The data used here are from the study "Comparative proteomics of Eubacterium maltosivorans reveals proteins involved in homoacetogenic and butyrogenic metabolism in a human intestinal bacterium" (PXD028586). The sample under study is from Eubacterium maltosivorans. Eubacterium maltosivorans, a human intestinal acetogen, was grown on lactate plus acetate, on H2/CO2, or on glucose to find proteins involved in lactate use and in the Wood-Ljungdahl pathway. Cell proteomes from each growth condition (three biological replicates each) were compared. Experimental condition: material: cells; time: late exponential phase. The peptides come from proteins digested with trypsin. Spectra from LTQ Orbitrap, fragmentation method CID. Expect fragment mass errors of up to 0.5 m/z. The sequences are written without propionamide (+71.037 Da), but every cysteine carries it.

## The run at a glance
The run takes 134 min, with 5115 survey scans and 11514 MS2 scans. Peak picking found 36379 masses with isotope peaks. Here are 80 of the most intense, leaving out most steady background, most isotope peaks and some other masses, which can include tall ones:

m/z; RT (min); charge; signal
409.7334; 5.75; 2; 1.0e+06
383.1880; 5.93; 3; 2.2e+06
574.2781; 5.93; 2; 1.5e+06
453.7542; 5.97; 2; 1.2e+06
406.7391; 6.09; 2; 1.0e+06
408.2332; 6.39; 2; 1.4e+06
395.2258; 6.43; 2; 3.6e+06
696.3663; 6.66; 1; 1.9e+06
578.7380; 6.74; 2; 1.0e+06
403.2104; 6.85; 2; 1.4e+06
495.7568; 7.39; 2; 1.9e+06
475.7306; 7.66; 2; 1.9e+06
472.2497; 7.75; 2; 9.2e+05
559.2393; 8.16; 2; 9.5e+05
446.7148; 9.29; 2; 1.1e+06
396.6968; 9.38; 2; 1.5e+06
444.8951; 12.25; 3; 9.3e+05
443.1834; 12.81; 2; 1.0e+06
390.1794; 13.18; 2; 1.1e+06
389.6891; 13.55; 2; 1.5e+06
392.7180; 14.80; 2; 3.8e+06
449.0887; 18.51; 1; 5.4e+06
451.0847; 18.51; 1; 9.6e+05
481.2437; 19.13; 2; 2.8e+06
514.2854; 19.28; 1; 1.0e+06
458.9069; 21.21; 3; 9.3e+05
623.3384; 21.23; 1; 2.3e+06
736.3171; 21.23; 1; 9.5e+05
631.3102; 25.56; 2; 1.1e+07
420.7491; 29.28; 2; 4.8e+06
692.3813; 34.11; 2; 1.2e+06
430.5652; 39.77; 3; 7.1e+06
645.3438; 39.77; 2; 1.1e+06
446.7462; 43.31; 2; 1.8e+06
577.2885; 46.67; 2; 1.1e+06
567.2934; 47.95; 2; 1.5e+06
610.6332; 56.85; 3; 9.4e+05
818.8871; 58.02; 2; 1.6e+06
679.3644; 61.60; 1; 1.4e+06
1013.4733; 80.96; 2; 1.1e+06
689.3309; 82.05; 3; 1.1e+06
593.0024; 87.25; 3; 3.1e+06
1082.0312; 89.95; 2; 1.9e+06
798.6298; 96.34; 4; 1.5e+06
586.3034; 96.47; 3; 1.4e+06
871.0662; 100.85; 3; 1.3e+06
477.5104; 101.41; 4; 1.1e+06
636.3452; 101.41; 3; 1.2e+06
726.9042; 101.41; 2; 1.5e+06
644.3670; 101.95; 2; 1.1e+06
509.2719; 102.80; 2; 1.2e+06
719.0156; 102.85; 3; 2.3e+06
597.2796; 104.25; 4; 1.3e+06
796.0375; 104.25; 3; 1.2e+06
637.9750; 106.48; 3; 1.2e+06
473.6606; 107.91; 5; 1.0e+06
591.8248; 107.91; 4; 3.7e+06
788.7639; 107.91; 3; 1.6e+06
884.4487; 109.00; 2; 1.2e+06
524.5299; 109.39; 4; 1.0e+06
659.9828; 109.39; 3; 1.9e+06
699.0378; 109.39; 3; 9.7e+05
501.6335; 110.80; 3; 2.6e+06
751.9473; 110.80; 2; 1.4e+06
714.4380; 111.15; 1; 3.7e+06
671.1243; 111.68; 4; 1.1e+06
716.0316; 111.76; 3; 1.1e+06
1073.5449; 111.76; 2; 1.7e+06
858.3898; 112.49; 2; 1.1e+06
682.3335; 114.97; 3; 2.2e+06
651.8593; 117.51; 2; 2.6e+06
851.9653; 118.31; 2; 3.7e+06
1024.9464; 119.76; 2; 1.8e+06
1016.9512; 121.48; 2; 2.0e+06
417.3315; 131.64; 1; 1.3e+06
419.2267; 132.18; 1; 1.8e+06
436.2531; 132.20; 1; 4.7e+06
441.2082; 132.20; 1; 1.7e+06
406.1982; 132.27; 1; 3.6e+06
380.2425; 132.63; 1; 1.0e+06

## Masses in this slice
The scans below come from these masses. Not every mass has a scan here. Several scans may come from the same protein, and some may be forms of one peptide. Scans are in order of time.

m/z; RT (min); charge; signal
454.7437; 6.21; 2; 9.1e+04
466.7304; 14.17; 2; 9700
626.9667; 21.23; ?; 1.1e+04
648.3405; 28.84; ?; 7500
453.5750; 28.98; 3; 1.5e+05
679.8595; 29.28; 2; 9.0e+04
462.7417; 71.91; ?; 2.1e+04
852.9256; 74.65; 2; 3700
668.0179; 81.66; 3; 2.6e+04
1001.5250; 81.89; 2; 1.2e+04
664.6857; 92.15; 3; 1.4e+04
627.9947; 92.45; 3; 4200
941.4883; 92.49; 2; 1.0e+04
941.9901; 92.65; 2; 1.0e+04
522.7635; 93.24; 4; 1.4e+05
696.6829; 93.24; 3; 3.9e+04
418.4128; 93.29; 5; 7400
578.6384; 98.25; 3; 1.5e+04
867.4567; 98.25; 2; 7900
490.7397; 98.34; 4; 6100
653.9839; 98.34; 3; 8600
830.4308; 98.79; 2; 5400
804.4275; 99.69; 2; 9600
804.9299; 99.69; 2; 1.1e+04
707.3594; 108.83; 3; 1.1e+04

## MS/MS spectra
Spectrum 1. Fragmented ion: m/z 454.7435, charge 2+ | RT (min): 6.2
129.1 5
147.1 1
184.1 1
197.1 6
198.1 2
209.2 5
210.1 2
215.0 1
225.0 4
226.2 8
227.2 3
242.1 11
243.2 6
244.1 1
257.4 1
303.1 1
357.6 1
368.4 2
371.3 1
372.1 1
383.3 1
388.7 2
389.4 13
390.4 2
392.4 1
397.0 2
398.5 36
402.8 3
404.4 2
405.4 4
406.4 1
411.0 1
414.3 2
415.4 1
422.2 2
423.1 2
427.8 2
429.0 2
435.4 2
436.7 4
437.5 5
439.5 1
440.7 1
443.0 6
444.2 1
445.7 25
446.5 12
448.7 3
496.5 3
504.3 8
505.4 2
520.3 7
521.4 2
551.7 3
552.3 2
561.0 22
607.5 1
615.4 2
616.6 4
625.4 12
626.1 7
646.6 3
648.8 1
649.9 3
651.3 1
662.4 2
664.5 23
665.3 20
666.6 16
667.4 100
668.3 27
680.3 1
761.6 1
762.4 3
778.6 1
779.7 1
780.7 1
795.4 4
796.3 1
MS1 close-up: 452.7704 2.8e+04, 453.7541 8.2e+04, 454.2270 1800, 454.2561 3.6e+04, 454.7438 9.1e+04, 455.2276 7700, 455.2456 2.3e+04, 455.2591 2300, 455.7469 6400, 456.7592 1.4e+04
Peptide call: IKYDNQK
Match probability: 75%
Matched peaks: [(667.4, "y5"), (398.5, "y6++"), (668.3, "y5 isotope"), (445.7, "p-H2O++"), (389.4, "y3 or y6-H2O++"), (242.1, "b2"), (504.3, "y4"), (520.3, "b4"), (129.1, "y1-H2O"), (795.4, "y6"), (405.4, "b3"), (762.4, "b6"), (521.4, "b4 isotope"), (505.4, "y4 isotope"), (406.4, "b3 isotope"), (796.3, "y6 isotope")]

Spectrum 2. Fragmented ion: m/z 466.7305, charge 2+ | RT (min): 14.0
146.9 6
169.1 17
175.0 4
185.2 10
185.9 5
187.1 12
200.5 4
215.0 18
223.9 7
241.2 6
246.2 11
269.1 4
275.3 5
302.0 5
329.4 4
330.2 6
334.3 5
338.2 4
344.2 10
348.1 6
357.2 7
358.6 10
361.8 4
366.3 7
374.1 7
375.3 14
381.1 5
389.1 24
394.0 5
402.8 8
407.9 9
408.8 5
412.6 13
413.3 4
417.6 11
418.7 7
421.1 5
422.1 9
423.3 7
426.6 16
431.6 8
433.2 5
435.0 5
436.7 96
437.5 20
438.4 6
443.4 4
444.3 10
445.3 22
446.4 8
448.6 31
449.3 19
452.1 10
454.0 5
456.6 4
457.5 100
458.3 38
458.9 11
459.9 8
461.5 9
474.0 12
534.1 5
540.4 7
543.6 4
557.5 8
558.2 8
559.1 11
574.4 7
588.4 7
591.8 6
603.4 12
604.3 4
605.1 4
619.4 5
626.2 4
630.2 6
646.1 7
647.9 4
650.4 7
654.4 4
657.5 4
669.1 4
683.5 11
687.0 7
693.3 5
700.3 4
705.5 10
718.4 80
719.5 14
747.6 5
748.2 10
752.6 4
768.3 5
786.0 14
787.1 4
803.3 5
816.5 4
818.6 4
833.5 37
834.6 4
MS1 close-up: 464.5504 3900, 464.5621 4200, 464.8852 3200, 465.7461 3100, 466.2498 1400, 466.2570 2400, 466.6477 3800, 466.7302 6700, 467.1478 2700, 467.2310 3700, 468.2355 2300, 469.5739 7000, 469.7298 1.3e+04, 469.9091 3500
Peptide call: VDDEVEVK
Match probability: 99%
Matched peaks: [(457.5, "p-H2O++"), (718.4, "y6"), (833.5, "y7"), (215.0, "b2"), (719.5, "y6 isotope"), (375.3, "y3"), (603.4, "y5"), (187.1, "a2"), (246.2, "y2"), (558.2, "b5"), (357.2, "y3-H2O"), (330.2, "b3"), (768.3, "b7-H2O"), (604.3, "y5 isotope"), (834.6, "y7 isotope")]

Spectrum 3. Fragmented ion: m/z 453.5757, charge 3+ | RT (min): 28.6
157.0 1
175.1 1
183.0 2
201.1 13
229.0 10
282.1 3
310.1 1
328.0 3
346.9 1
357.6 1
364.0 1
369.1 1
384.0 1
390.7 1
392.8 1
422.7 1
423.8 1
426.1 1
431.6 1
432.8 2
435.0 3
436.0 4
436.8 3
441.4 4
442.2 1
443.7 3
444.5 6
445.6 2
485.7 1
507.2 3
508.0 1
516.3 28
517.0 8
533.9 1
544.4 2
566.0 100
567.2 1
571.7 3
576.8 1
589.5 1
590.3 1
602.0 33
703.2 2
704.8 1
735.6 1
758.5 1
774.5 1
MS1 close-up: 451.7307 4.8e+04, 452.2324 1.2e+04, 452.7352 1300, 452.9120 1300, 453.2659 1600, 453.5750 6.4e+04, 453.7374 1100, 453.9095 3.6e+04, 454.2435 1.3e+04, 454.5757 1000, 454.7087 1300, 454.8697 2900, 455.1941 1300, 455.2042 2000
Peptide call: DLVEKGQEIEAK
Match probability: 95%
Matched peaks: [(566.0, "y10++"), (516.3, "y9++"), (201.1, "a2 or y2-NH3"), (229.0, "b2"), (441.4, "b8-H2O++"), (571.7, "b10++"), (328.0, "b3")]

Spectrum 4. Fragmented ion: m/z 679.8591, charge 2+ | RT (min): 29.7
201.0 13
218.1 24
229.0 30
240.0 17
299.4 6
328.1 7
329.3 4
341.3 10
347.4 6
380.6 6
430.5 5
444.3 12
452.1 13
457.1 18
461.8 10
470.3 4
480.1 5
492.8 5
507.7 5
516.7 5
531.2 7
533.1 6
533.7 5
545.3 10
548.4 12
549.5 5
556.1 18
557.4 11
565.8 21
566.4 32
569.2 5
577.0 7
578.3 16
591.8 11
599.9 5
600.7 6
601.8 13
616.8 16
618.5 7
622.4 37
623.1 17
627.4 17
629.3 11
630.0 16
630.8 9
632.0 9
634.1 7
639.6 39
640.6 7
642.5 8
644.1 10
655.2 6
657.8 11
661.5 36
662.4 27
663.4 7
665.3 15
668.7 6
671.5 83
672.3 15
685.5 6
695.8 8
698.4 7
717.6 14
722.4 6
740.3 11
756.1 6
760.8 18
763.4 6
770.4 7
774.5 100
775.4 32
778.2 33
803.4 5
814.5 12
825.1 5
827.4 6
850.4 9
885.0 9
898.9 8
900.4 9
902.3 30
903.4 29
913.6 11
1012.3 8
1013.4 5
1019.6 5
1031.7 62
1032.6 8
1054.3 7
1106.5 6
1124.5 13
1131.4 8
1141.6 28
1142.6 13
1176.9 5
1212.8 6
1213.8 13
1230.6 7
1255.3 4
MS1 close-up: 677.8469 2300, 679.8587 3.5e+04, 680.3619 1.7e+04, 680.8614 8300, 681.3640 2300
The same neutral mass as scan 3, in a different charge state. Shared peaks include that scan's b2, b3 and y10++.
Peptide call: DLVEKGQEIEAK
Match probability: 99%
Matched peaks: [(774.5, "y7"), (1031.7, "y9"), (622.4, "y11++"), (775.4, "y7 isotope"), (229.0, "b2"), (902.3, "y8"), (1141.6, "b10"), (218.1, "y2"), (565.8, "y10++"), (457.1, "b4"), (201.0, "a2 or y2-NH3"), (1124.5, "b10-NH3"), (1142.6, "b10 isotope"), (1032.6, "y9 isotope"), (642.5, "b6"), (1012.3, "b9"), (328.1, "b3"), (770.4, "b7")]

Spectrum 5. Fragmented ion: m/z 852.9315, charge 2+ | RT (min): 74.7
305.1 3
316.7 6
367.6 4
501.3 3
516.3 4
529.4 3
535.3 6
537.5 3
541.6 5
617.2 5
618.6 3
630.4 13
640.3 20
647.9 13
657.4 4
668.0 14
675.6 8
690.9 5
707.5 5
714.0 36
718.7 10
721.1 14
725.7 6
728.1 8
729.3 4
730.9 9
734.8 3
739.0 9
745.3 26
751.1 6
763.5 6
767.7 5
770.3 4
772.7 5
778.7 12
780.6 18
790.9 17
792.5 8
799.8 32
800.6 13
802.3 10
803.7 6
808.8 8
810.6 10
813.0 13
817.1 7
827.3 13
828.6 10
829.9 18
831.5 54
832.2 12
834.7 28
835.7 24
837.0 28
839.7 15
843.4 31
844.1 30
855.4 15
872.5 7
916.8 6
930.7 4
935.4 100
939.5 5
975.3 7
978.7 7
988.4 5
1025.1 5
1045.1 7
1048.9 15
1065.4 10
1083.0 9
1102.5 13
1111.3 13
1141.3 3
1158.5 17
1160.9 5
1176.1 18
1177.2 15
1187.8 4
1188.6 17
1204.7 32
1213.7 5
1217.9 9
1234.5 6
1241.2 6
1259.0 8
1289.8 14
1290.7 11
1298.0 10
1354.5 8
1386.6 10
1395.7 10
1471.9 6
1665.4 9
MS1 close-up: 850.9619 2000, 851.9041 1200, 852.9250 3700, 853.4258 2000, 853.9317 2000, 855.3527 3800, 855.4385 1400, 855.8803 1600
Peptide call: GQMVIQLPEDSTTASK
Match probability: 95%
Matched peaks: [(935.4, "y9"), (844.1, "p-H2O++"), (640.3, "b6-NH3"), (1289.8, "y12"), (1290.7, "y12 isotope"), (978.7, "b9-H2O"), (1471.9, "b14"), (770.3, "b7"), (657.4, "b6"), (501.3, "a5"), (305.1, "y3"), (529.4, "b5")]

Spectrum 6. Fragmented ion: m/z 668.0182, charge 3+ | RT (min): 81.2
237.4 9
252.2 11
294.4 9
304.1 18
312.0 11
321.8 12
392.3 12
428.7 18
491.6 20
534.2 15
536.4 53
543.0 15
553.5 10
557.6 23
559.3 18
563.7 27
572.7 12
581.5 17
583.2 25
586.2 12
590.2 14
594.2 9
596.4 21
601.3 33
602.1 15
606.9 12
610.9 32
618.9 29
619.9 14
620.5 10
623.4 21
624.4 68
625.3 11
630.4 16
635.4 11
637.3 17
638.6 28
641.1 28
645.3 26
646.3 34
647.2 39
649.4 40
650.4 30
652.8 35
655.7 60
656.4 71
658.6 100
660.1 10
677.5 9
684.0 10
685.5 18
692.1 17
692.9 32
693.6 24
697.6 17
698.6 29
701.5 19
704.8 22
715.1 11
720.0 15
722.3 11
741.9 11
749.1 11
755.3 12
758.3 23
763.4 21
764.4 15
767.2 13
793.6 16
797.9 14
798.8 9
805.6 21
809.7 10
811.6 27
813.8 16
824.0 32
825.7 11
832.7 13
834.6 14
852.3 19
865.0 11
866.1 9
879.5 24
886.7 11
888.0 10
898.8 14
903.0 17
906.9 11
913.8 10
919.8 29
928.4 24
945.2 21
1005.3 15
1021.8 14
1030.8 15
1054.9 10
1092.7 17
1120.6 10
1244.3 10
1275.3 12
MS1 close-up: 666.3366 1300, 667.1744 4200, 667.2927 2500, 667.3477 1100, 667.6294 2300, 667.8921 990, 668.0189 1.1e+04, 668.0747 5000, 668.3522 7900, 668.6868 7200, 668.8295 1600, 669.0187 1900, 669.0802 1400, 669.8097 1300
Peptide call: LGDKVNAIVTDLNDGSGSVK
Match probability: 90%
Matched peaks: [(649.4, "y7"), (652.8, "y13++"), (698.6, "b7"), (811.6, "b8"), (945.2, "y19++"), (763.4, "y8"), (596.4, "y12++"), (1092.7, "y11"), (793.6, "b8-H2O"), (534.2, "y6"), (620.5, "b12++"), (677.5, "b13++")]

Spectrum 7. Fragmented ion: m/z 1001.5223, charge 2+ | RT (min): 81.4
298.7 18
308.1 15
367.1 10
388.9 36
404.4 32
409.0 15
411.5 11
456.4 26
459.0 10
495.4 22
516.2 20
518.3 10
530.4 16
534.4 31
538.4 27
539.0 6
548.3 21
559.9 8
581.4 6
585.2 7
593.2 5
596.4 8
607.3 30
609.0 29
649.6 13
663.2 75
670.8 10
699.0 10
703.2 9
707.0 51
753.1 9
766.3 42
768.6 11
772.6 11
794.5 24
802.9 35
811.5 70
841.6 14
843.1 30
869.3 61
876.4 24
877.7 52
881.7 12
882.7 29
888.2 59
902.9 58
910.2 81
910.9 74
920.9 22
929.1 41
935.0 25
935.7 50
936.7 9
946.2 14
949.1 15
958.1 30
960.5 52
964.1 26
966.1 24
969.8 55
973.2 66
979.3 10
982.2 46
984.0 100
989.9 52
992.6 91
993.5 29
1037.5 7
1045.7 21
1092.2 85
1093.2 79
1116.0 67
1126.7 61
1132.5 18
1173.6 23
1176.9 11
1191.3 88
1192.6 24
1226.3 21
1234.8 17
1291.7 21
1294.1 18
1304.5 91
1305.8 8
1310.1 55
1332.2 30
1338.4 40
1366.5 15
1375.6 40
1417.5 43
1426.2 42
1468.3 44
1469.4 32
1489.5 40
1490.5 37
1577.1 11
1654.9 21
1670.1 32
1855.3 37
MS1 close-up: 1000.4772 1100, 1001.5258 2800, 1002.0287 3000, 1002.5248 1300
The same neutral mass as scan 6, at another charge and at about the same time. The peaks in common include that scan's b8, y6, y11 and y12++.
Peptide call: LGDKVNAIVTDLNDGSGSVK
Match probability: 99%
Matched peaks: [(992.6, "p-H2O++"), (1304.5, "y13"), (1191.3, "y12"), (1092.2, "y11"), (910.2, "b9"), (811.5, "b8"), (1375.6, "y14"), (1489.5, "y15"), (1490.5, "y15 isotope"), (534.4, "y6"), (876.4, "y9"), (1173.6, "y12-H2O"), (516.2, "y6-H2O"), (596.4, "y12++")]

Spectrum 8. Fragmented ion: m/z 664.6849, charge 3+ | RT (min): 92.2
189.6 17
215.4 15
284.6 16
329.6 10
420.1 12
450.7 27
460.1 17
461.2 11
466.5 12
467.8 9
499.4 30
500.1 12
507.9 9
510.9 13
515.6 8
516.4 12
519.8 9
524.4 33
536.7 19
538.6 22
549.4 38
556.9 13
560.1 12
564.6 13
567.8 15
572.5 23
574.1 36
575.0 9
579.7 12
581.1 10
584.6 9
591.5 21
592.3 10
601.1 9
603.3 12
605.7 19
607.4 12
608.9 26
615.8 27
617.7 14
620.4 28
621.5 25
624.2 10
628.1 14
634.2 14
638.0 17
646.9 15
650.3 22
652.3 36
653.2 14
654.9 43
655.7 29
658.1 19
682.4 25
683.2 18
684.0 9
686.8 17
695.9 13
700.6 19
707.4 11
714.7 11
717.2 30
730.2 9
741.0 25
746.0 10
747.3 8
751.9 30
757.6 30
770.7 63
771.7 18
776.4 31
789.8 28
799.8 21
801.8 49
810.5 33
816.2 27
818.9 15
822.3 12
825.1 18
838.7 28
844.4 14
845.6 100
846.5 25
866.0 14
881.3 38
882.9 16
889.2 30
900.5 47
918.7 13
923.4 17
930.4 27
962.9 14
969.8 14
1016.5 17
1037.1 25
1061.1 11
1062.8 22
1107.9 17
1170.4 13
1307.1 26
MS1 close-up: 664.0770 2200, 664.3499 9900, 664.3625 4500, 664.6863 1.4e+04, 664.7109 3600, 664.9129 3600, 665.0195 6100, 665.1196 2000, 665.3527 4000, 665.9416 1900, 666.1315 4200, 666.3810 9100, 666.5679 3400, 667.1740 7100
Peptide call: none found

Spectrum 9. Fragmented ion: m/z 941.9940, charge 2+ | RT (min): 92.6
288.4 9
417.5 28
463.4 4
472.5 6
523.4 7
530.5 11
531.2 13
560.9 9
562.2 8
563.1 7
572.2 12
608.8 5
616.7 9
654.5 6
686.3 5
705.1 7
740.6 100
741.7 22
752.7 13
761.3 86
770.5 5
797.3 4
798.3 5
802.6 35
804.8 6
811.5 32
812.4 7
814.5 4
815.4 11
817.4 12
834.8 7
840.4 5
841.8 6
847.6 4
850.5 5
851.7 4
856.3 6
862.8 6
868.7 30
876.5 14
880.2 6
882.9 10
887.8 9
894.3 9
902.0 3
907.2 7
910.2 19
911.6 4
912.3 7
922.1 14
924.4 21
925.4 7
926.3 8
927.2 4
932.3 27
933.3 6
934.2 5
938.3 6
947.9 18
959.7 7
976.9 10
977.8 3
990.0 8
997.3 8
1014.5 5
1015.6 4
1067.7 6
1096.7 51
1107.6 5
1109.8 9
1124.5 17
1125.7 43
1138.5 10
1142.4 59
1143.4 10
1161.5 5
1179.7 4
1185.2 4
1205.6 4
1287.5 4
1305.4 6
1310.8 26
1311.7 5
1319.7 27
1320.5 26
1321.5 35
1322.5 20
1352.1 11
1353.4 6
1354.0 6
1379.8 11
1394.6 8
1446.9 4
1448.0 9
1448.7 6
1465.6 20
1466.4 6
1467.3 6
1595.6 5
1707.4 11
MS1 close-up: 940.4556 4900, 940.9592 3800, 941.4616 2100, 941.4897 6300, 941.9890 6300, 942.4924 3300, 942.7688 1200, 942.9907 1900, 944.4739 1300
Peptide call: METPINEQAQPIIEIR isolated at M+1
Match probability: 99%
Matched peaks: [(740.6, "y6"), (761.3, "y13++"), (1142.4, "b10"), (1125.7, "b10-NH3"), (802.6, "y14-H2O++"), (811.5, "y14++"), (868.7, "y7"), (417.5, "y3"), (1310.8, "y11"), (741.7, "y6 isotope"), (1465.6, "b13"), (1124.5, "b10-H2O"), (572.2, "b5"), (530.5, "y4"), (815.4, "b7"), (1143.4, "b10 isotope"), (288.4, "y2"), (1448.0, "b13-H2O"), (926.3, "b8-NH3"), (1466.4, "b13 isotope"), (1067.7, "y9"), (1014.5, "b9"), (798.3, "b7-NH3"), (1311.7, "y11 isotope"), (686.3, "b6"), (1015.6, "b9 isotope"), (927.2, "b8-NH3 isotope"), (1179.7, "y10-NH3")]

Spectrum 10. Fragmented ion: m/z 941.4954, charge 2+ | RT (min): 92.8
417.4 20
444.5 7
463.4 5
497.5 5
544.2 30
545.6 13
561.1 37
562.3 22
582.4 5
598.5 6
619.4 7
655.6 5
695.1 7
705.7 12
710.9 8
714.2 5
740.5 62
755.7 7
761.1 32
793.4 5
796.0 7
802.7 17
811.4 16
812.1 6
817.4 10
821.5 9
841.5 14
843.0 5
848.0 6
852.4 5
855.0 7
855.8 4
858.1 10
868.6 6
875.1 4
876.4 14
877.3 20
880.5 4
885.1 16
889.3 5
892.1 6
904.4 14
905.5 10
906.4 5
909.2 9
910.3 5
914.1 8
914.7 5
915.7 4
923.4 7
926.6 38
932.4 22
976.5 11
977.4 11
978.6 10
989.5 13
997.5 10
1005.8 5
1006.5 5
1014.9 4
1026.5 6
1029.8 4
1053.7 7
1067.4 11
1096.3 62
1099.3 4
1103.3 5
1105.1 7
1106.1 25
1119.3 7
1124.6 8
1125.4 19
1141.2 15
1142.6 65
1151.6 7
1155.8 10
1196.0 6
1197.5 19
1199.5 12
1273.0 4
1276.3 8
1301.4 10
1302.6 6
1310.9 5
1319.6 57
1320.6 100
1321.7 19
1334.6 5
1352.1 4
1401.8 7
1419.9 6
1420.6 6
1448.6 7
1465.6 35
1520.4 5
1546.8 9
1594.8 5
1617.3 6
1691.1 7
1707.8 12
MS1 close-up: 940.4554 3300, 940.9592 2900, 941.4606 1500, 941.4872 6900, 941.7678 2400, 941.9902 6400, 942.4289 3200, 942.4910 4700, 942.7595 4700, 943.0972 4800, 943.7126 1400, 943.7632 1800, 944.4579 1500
Peptide call: METPINEQAQPIIEIR
Match probability: 90%
Matched peaks: [(1142.6, "b10"), (740.5, "y6"), (1465.6, "b13"), (761.1, "y13++"), (544.2, "a5"), (932.4, "p-H2O++"), (417.4, "y3"), (1125.4, "b10-NH3"), (802.7, "y14-H2O++"), (811.4, "y14++"), (1707.8, "b15"), (1067.4, "y9"), (997.5, "b9-NH3"), (1124.6, "b10-H2O"), (868.6, "y7"), (1334.6, "b12-H2O"), (1310.9, "y11"), (1594.8, "b14")]

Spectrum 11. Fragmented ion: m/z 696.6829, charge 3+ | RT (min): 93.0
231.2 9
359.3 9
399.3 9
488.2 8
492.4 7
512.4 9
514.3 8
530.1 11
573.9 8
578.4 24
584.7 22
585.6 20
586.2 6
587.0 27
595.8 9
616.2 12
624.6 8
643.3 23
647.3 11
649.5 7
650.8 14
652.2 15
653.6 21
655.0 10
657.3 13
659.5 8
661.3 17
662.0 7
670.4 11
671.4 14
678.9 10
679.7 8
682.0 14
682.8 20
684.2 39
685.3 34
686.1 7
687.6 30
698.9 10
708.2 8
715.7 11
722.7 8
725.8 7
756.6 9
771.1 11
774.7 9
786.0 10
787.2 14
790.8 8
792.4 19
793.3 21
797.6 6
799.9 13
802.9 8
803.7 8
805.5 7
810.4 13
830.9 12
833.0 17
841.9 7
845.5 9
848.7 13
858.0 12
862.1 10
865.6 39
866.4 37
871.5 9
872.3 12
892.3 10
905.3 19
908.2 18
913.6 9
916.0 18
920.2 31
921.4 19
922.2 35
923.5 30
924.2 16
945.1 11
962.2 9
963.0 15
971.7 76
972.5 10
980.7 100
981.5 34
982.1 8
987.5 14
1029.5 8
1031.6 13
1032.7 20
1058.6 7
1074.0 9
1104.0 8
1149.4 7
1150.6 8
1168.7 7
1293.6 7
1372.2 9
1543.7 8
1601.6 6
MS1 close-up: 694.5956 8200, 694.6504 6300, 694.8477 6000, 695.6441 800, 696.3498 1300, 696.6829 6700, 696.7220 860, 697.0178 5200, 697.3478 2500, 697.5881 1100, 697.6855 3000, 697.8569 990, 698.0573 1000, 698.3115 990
Peptide call: KNDFTWKHDEELADLVK
Match probability: 99%
Matched peaks: [(980.7, "y16++"), (971.7, "b16++"), (865.6, "y14++ or b14++"), (922.2, "b15++"), (920.2, "b7"), (923.5, "y15++"), (587.0, "b9++"), (584.7, "y10++"), (921.4, "b7 isotope"), (792.4, "y13++"), (787.2, "y7"), (715.7, "b11++"), (892.3, "a7"), (359.3, "y3"), (1543.7, "b12")]

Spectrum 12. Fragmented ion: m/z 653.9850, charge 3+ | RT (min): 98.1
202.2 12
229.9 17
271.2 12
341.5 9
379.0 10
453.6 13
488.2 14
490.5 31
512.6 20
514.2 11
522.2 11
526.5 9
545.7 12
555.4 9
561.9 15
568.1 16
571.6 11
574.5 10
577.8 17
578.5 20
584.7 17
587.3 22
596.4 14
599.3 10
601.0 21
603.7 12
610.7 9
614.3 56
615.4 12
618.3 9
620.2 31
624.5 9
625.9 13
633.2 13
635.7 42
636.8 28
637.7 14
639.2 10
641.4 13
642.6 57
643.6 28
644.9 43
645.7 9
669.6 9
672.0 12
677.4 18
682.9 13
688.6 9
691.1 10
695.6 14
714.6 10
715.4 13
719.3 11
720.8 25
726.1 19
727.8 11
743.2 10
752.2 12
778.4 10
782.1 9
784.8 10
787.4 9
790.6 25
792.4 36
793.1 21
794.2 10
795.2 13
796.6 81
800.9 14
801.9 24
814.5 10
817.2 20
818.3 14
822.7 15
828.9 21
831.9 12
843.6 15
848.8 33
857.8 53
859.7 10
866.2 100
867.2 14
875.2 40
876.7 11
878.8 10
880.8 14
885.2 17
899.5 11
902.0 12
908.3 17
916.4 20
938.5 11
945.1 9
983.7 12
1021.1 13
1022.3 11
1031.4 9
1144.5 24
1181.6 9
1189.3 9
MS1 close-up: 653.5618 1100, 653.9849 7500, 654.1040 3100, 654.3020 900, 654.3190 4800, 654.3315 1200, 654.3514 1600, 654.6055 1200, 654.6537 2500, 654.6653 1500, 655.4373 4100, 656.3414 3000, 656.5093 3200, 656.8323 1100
Compared with scan 11, the neutral mass is about 128.09 Da lighter. The peaks in common include scan 11's y7 and y10++. Shifted by that mass, divided by the ion's charge: that scan's b15++ to 857.8 (b14++ here).
Peptide call: NDFTWKHDEELADLVK
Match probability: 95%
Matched peaks: [(866.2, "y14++"), (857.8, "b14++"), (792.4, "b6 or y13++"), (587.3, "b9++"), (916.4, "y8"), (584.7, "y10++"), (1031.4, "y9"), (787.4, "y7")]

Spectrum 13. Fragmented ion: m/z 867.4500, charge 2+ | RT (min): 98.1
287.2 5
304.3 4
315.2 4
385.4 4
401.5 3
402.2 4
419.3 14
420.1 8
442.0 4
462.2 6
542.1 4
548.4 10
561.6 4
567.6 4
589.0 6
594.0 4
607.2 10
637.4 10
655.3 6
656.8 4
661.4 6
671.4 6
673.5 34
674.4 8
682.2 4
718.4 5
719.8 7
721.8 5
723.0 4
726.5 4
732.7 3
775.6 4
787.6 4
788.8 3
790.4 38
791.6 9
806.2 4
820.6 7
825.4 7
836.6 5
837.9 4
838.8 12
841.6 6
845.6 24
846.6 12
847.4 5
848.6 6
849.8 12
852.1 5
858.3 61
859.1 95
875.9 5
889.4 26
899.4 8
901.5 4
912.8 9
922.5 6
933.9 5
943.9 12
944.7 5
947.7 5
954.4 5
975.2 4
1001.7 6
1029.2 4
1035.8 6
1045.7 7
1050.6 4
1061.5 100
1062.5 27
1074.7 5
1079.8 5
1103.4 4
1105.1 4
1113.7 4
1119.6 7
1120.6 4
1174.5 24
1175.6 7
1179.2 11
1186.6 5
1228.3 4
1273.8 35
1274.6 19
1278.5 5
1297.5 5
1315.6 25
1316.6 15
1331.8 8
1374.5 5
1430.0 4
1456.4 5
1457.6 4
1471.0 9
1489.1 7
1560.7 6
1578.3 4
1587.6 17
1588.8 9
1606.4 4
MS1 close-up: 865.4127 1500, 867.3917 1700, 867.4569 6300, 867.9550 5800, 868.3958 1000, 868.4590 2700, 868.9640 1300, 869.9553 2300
Peptide call: RFDELEVGDIVGGTVK
Match probability: 99%
Matched peaks: [(1061.5, "b9"), (858.3, "p-H2O++"), (790.4, "b6"), (1273.8, "b11"), (673.5, "y7"), (1062.5, "b9 isotope"), (889.4, "b7"), (1315.6, "y13"), (845.6, "y9"), (1174.5, "b10"), (1274.6, "b11 isotope"), (1587.6, "b15"), (1316.6, "y13 isotope"), (419.3, "b3"), (846.6, "y9 isotope"), (548.4, "b4"), (637.4, "b11++"), (1588.8, "b15 isotope"), (791.6, "b6 isotope"), (674.4, "y7 isotope"), (1175.6, "b10 isotope"), (1560.7, "y15-NH3"), (661.4, "b5"), (1186.6, "y12"), (287.2, "b2-NH3"), (402.2, "b3-NH3"), (304.3, "b2")]

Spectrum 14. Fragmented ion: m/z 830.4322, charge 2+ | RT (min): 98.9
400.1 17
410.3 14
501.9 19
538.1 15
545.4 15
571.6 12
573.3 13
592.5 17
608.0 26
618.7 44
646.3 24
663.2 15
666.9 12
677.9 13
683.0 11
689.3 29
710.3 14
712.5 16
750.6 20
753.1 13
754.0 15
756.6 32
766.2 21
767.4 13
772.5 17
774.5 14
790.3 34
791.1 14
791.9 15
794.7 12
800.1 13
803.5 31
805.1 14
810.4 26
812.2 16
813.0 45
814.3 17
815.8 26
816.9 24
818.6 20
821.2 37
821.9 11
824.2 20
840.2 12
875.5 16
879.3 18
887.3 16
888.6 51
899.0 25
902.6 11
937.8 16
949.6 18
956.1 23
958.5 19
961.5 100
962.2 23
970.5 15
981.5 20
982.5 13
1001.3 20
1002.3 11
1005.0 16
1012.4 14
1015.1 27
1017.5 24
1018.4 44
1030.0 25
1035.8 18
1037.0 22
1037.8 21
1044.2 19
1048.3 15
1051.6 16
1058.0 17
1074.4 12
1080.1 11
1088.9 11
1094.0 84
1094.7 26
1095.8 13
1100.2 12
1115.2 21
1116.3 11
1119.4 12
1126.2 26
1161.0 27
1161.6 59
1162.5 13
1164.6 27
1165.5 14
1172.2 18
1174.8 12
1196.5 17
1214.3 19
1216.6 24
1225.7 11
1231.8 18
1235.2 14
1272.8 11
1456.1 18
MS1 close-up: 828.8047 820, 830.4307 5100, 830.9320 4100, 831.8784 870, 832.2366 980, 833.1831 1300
Peptide call: [Gln->pyro-Glu]-QLAEAFENKTVLEGK
Match probability: 99%
Matched peaks: [(888.6, "y8"), (618.7, "y11++"), (821.2, "p-H2O++"), (1164.6, "y10"), (1017.5, "y9"), (646.3, "y6"), (1196.5, "b11-H2O"), (772.5, "b7"), (545.4, "y5"), (774.5, "y7"), (1165.5, "y10 isotope"), (683.0, "y12++")]

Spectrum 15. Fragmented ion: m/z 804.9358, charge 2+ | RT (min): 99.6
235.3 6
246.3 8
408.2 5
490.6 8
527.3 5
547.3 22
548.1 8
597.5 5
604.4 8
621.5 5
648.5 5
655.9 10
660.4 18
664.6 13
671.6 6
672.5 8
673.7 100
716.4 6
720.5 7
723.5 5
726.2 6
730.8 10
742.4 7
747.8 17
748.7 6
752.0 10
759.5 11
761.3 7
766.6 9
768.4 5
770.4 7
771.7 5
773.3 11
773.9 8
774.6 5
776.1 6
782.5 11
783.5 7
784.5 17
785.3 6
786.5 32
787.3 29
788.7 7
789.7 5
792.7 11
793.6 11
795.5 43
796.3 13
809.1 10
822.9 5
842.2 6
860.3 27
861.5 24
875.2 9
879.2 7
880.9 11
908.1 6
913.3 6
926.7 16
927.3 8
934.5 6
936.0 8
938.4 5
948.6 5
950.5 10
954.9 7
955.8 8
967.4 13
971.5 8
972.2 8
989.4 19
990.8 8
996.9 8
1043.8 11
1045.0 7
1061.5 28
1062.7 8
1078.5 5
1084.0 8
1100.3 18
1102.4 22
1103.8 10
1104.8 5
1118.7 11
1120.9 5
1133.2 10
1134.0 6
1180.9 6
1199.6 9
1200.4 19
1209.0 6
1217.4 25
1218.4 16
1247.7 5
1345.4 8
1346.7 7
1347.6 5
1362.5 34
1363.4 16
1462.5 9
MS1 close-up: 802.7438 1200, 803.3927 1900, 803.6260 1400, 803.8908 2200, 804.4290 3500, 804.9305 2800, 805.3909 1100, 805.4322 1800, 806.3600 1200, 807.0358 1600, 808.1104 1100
Peptide call: YVKDLESLIGEDVK isolated at M+1
Match probability: 99%
Matched peaks: [(673.7, "y12++"), (795.5, "p-H2O++"), (1362.5, "b12"), (1061.5, "b9"), (860.3, "y8"), (1217.4, "y11"), (1102.4, "y10"), (1200.4, "y11-NH3"), (989.4, "y9"), (1363.4, "b12 isotope"), (1218.4, "y11 isotope"), (773.3, "y7"), (1345.4, "y12 or b12-NH3")]

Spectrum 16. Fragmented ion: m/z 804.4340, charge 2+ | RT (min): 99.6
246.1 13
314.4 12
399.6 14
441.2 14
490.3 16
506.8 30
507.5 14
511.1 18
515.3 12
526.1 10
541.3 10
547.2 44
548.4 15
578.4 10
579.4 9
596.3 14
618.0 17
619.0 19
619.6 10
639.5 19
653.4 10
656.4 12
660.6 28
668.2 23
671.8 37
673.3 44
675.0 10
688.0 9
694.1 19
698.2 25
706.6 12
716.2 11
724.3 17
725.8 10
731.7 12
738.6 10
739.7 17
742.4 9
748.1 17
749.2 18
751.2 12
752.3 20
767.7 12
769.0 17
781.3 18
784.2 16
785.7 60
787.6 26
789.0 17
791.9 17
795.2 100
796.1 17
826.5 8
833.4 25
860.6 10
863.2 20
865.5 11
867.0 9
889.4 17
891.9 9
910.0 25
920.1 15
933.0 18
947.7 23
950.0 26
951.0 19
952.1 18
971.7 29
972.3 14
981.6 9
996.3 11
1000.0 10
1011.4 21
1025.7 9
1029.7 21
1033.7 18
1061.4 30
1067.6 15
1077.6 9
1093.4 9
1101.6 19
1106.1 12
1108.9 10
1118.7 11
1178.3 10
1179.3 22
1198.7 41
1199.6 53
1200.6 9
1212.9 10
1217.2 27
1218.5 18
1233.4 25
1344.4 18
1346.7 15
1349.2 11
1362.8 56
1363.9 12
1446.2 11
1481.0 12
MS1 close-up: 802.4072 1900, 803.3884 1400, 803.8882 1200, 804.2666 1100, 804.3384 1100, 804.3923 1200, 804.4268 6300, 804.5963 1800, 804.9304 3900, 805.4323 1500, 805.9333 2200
Peptide call: YVKDLESLIGEDVK
Match probability: 70%
Matched peaks: [(795.2, "p-H2O++"), (1362.8, "b12"), (673.3, "y12++"), (547.2, "y5"), (1061.4, "b9"), (1101.6, "b10-NH3"), (748.1, "b6"), (490.3, "y4"), (246.1, "y2"), (1363.9, "b12 isotope"), (1118.7, "b10"), (860.6, "y8")]

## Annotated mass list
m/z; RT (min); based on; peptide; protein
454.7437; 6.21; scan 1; IKYDNQK (uncertain); ispH, if the peptide is right
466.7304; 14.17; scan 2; VDDEVEVK; ispH
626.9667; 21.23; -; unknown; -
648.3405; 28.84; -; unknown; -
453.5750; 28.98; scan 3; DLVEKGQEIEAK; ispH
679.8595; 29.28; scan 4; DLVEKGQEIEAK; ispH
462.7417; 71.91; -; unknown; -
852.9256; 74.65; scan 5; GQMVIQLPEDSTTASK; ABC transporter (A0A4P9CEB9)
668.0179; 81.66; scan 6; LGDKVNAIVTDLNDGSGSVK; ispH
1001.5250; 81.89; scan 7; LGDKVNAIVTDLNDGSGSVK; ispH
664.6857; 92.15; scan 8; unknown; -
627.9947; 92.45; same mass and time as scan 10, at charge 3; METPINEQAQPIIEIR; ABC transporter (A0A4P9CEB9)
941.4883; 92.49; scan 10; METPINEQAQPIIEIR; ABC transporter (A0A4P9CEB9)
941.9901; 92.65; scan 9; METPINEQAQPIIEIR isolated at M+1; ABC transporter (A0A4P9CEB9)
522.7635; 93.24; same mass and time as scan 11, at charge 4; KNDFTWKHDEELADLVK; ispH
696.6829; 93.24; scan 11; KNDFTWKHDEELADLVK; ispH
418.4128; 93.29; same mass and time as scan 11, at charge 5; KNDFTWKHDEELADLVK; ispH
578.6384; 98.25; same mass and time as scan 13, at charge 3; RFDELEVGDIVGGTVK; ispH
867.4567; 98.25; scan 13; RFDELEVGDIVGGTVK; ispH
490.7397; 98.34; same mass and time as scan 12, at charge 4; NDFTWKHDEELADLVK; ispH
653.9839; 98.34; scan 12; NDFTWKHDEELADLVK; ispH
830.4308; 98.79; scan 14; [Gln->pyro-Glu]-QLAEAFENKTVLEGK; ispH
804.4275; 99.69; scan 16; YVKDLESLIGEDVK (uncertain); ispH, if the peptide is right
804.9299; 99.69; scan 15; YVKDLESLIGEDVK isolated at M+1; ispH
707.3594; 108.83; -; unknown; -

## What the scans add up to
- Scans 2, 3, 4, 6, 7, 11, 12, 13, 14 and 15: 8 peptides of 4-hydroxy-3-methylbut-2-enyl diphosphate reductase (ispH, A0A2A5TA71). These scans cover residues 353-389, 403-417, 446-459, 498-513, 546-557 and 589-596 of its 730 residues. Scans 1 and 16 may belong here too.
- Scans 5, 9 and 10: 2 peptides of ABC transporter (CPZ25_017655, A0A4P9CEB9). These scans cover residues 1-16 and 309-324 of its 344 residues.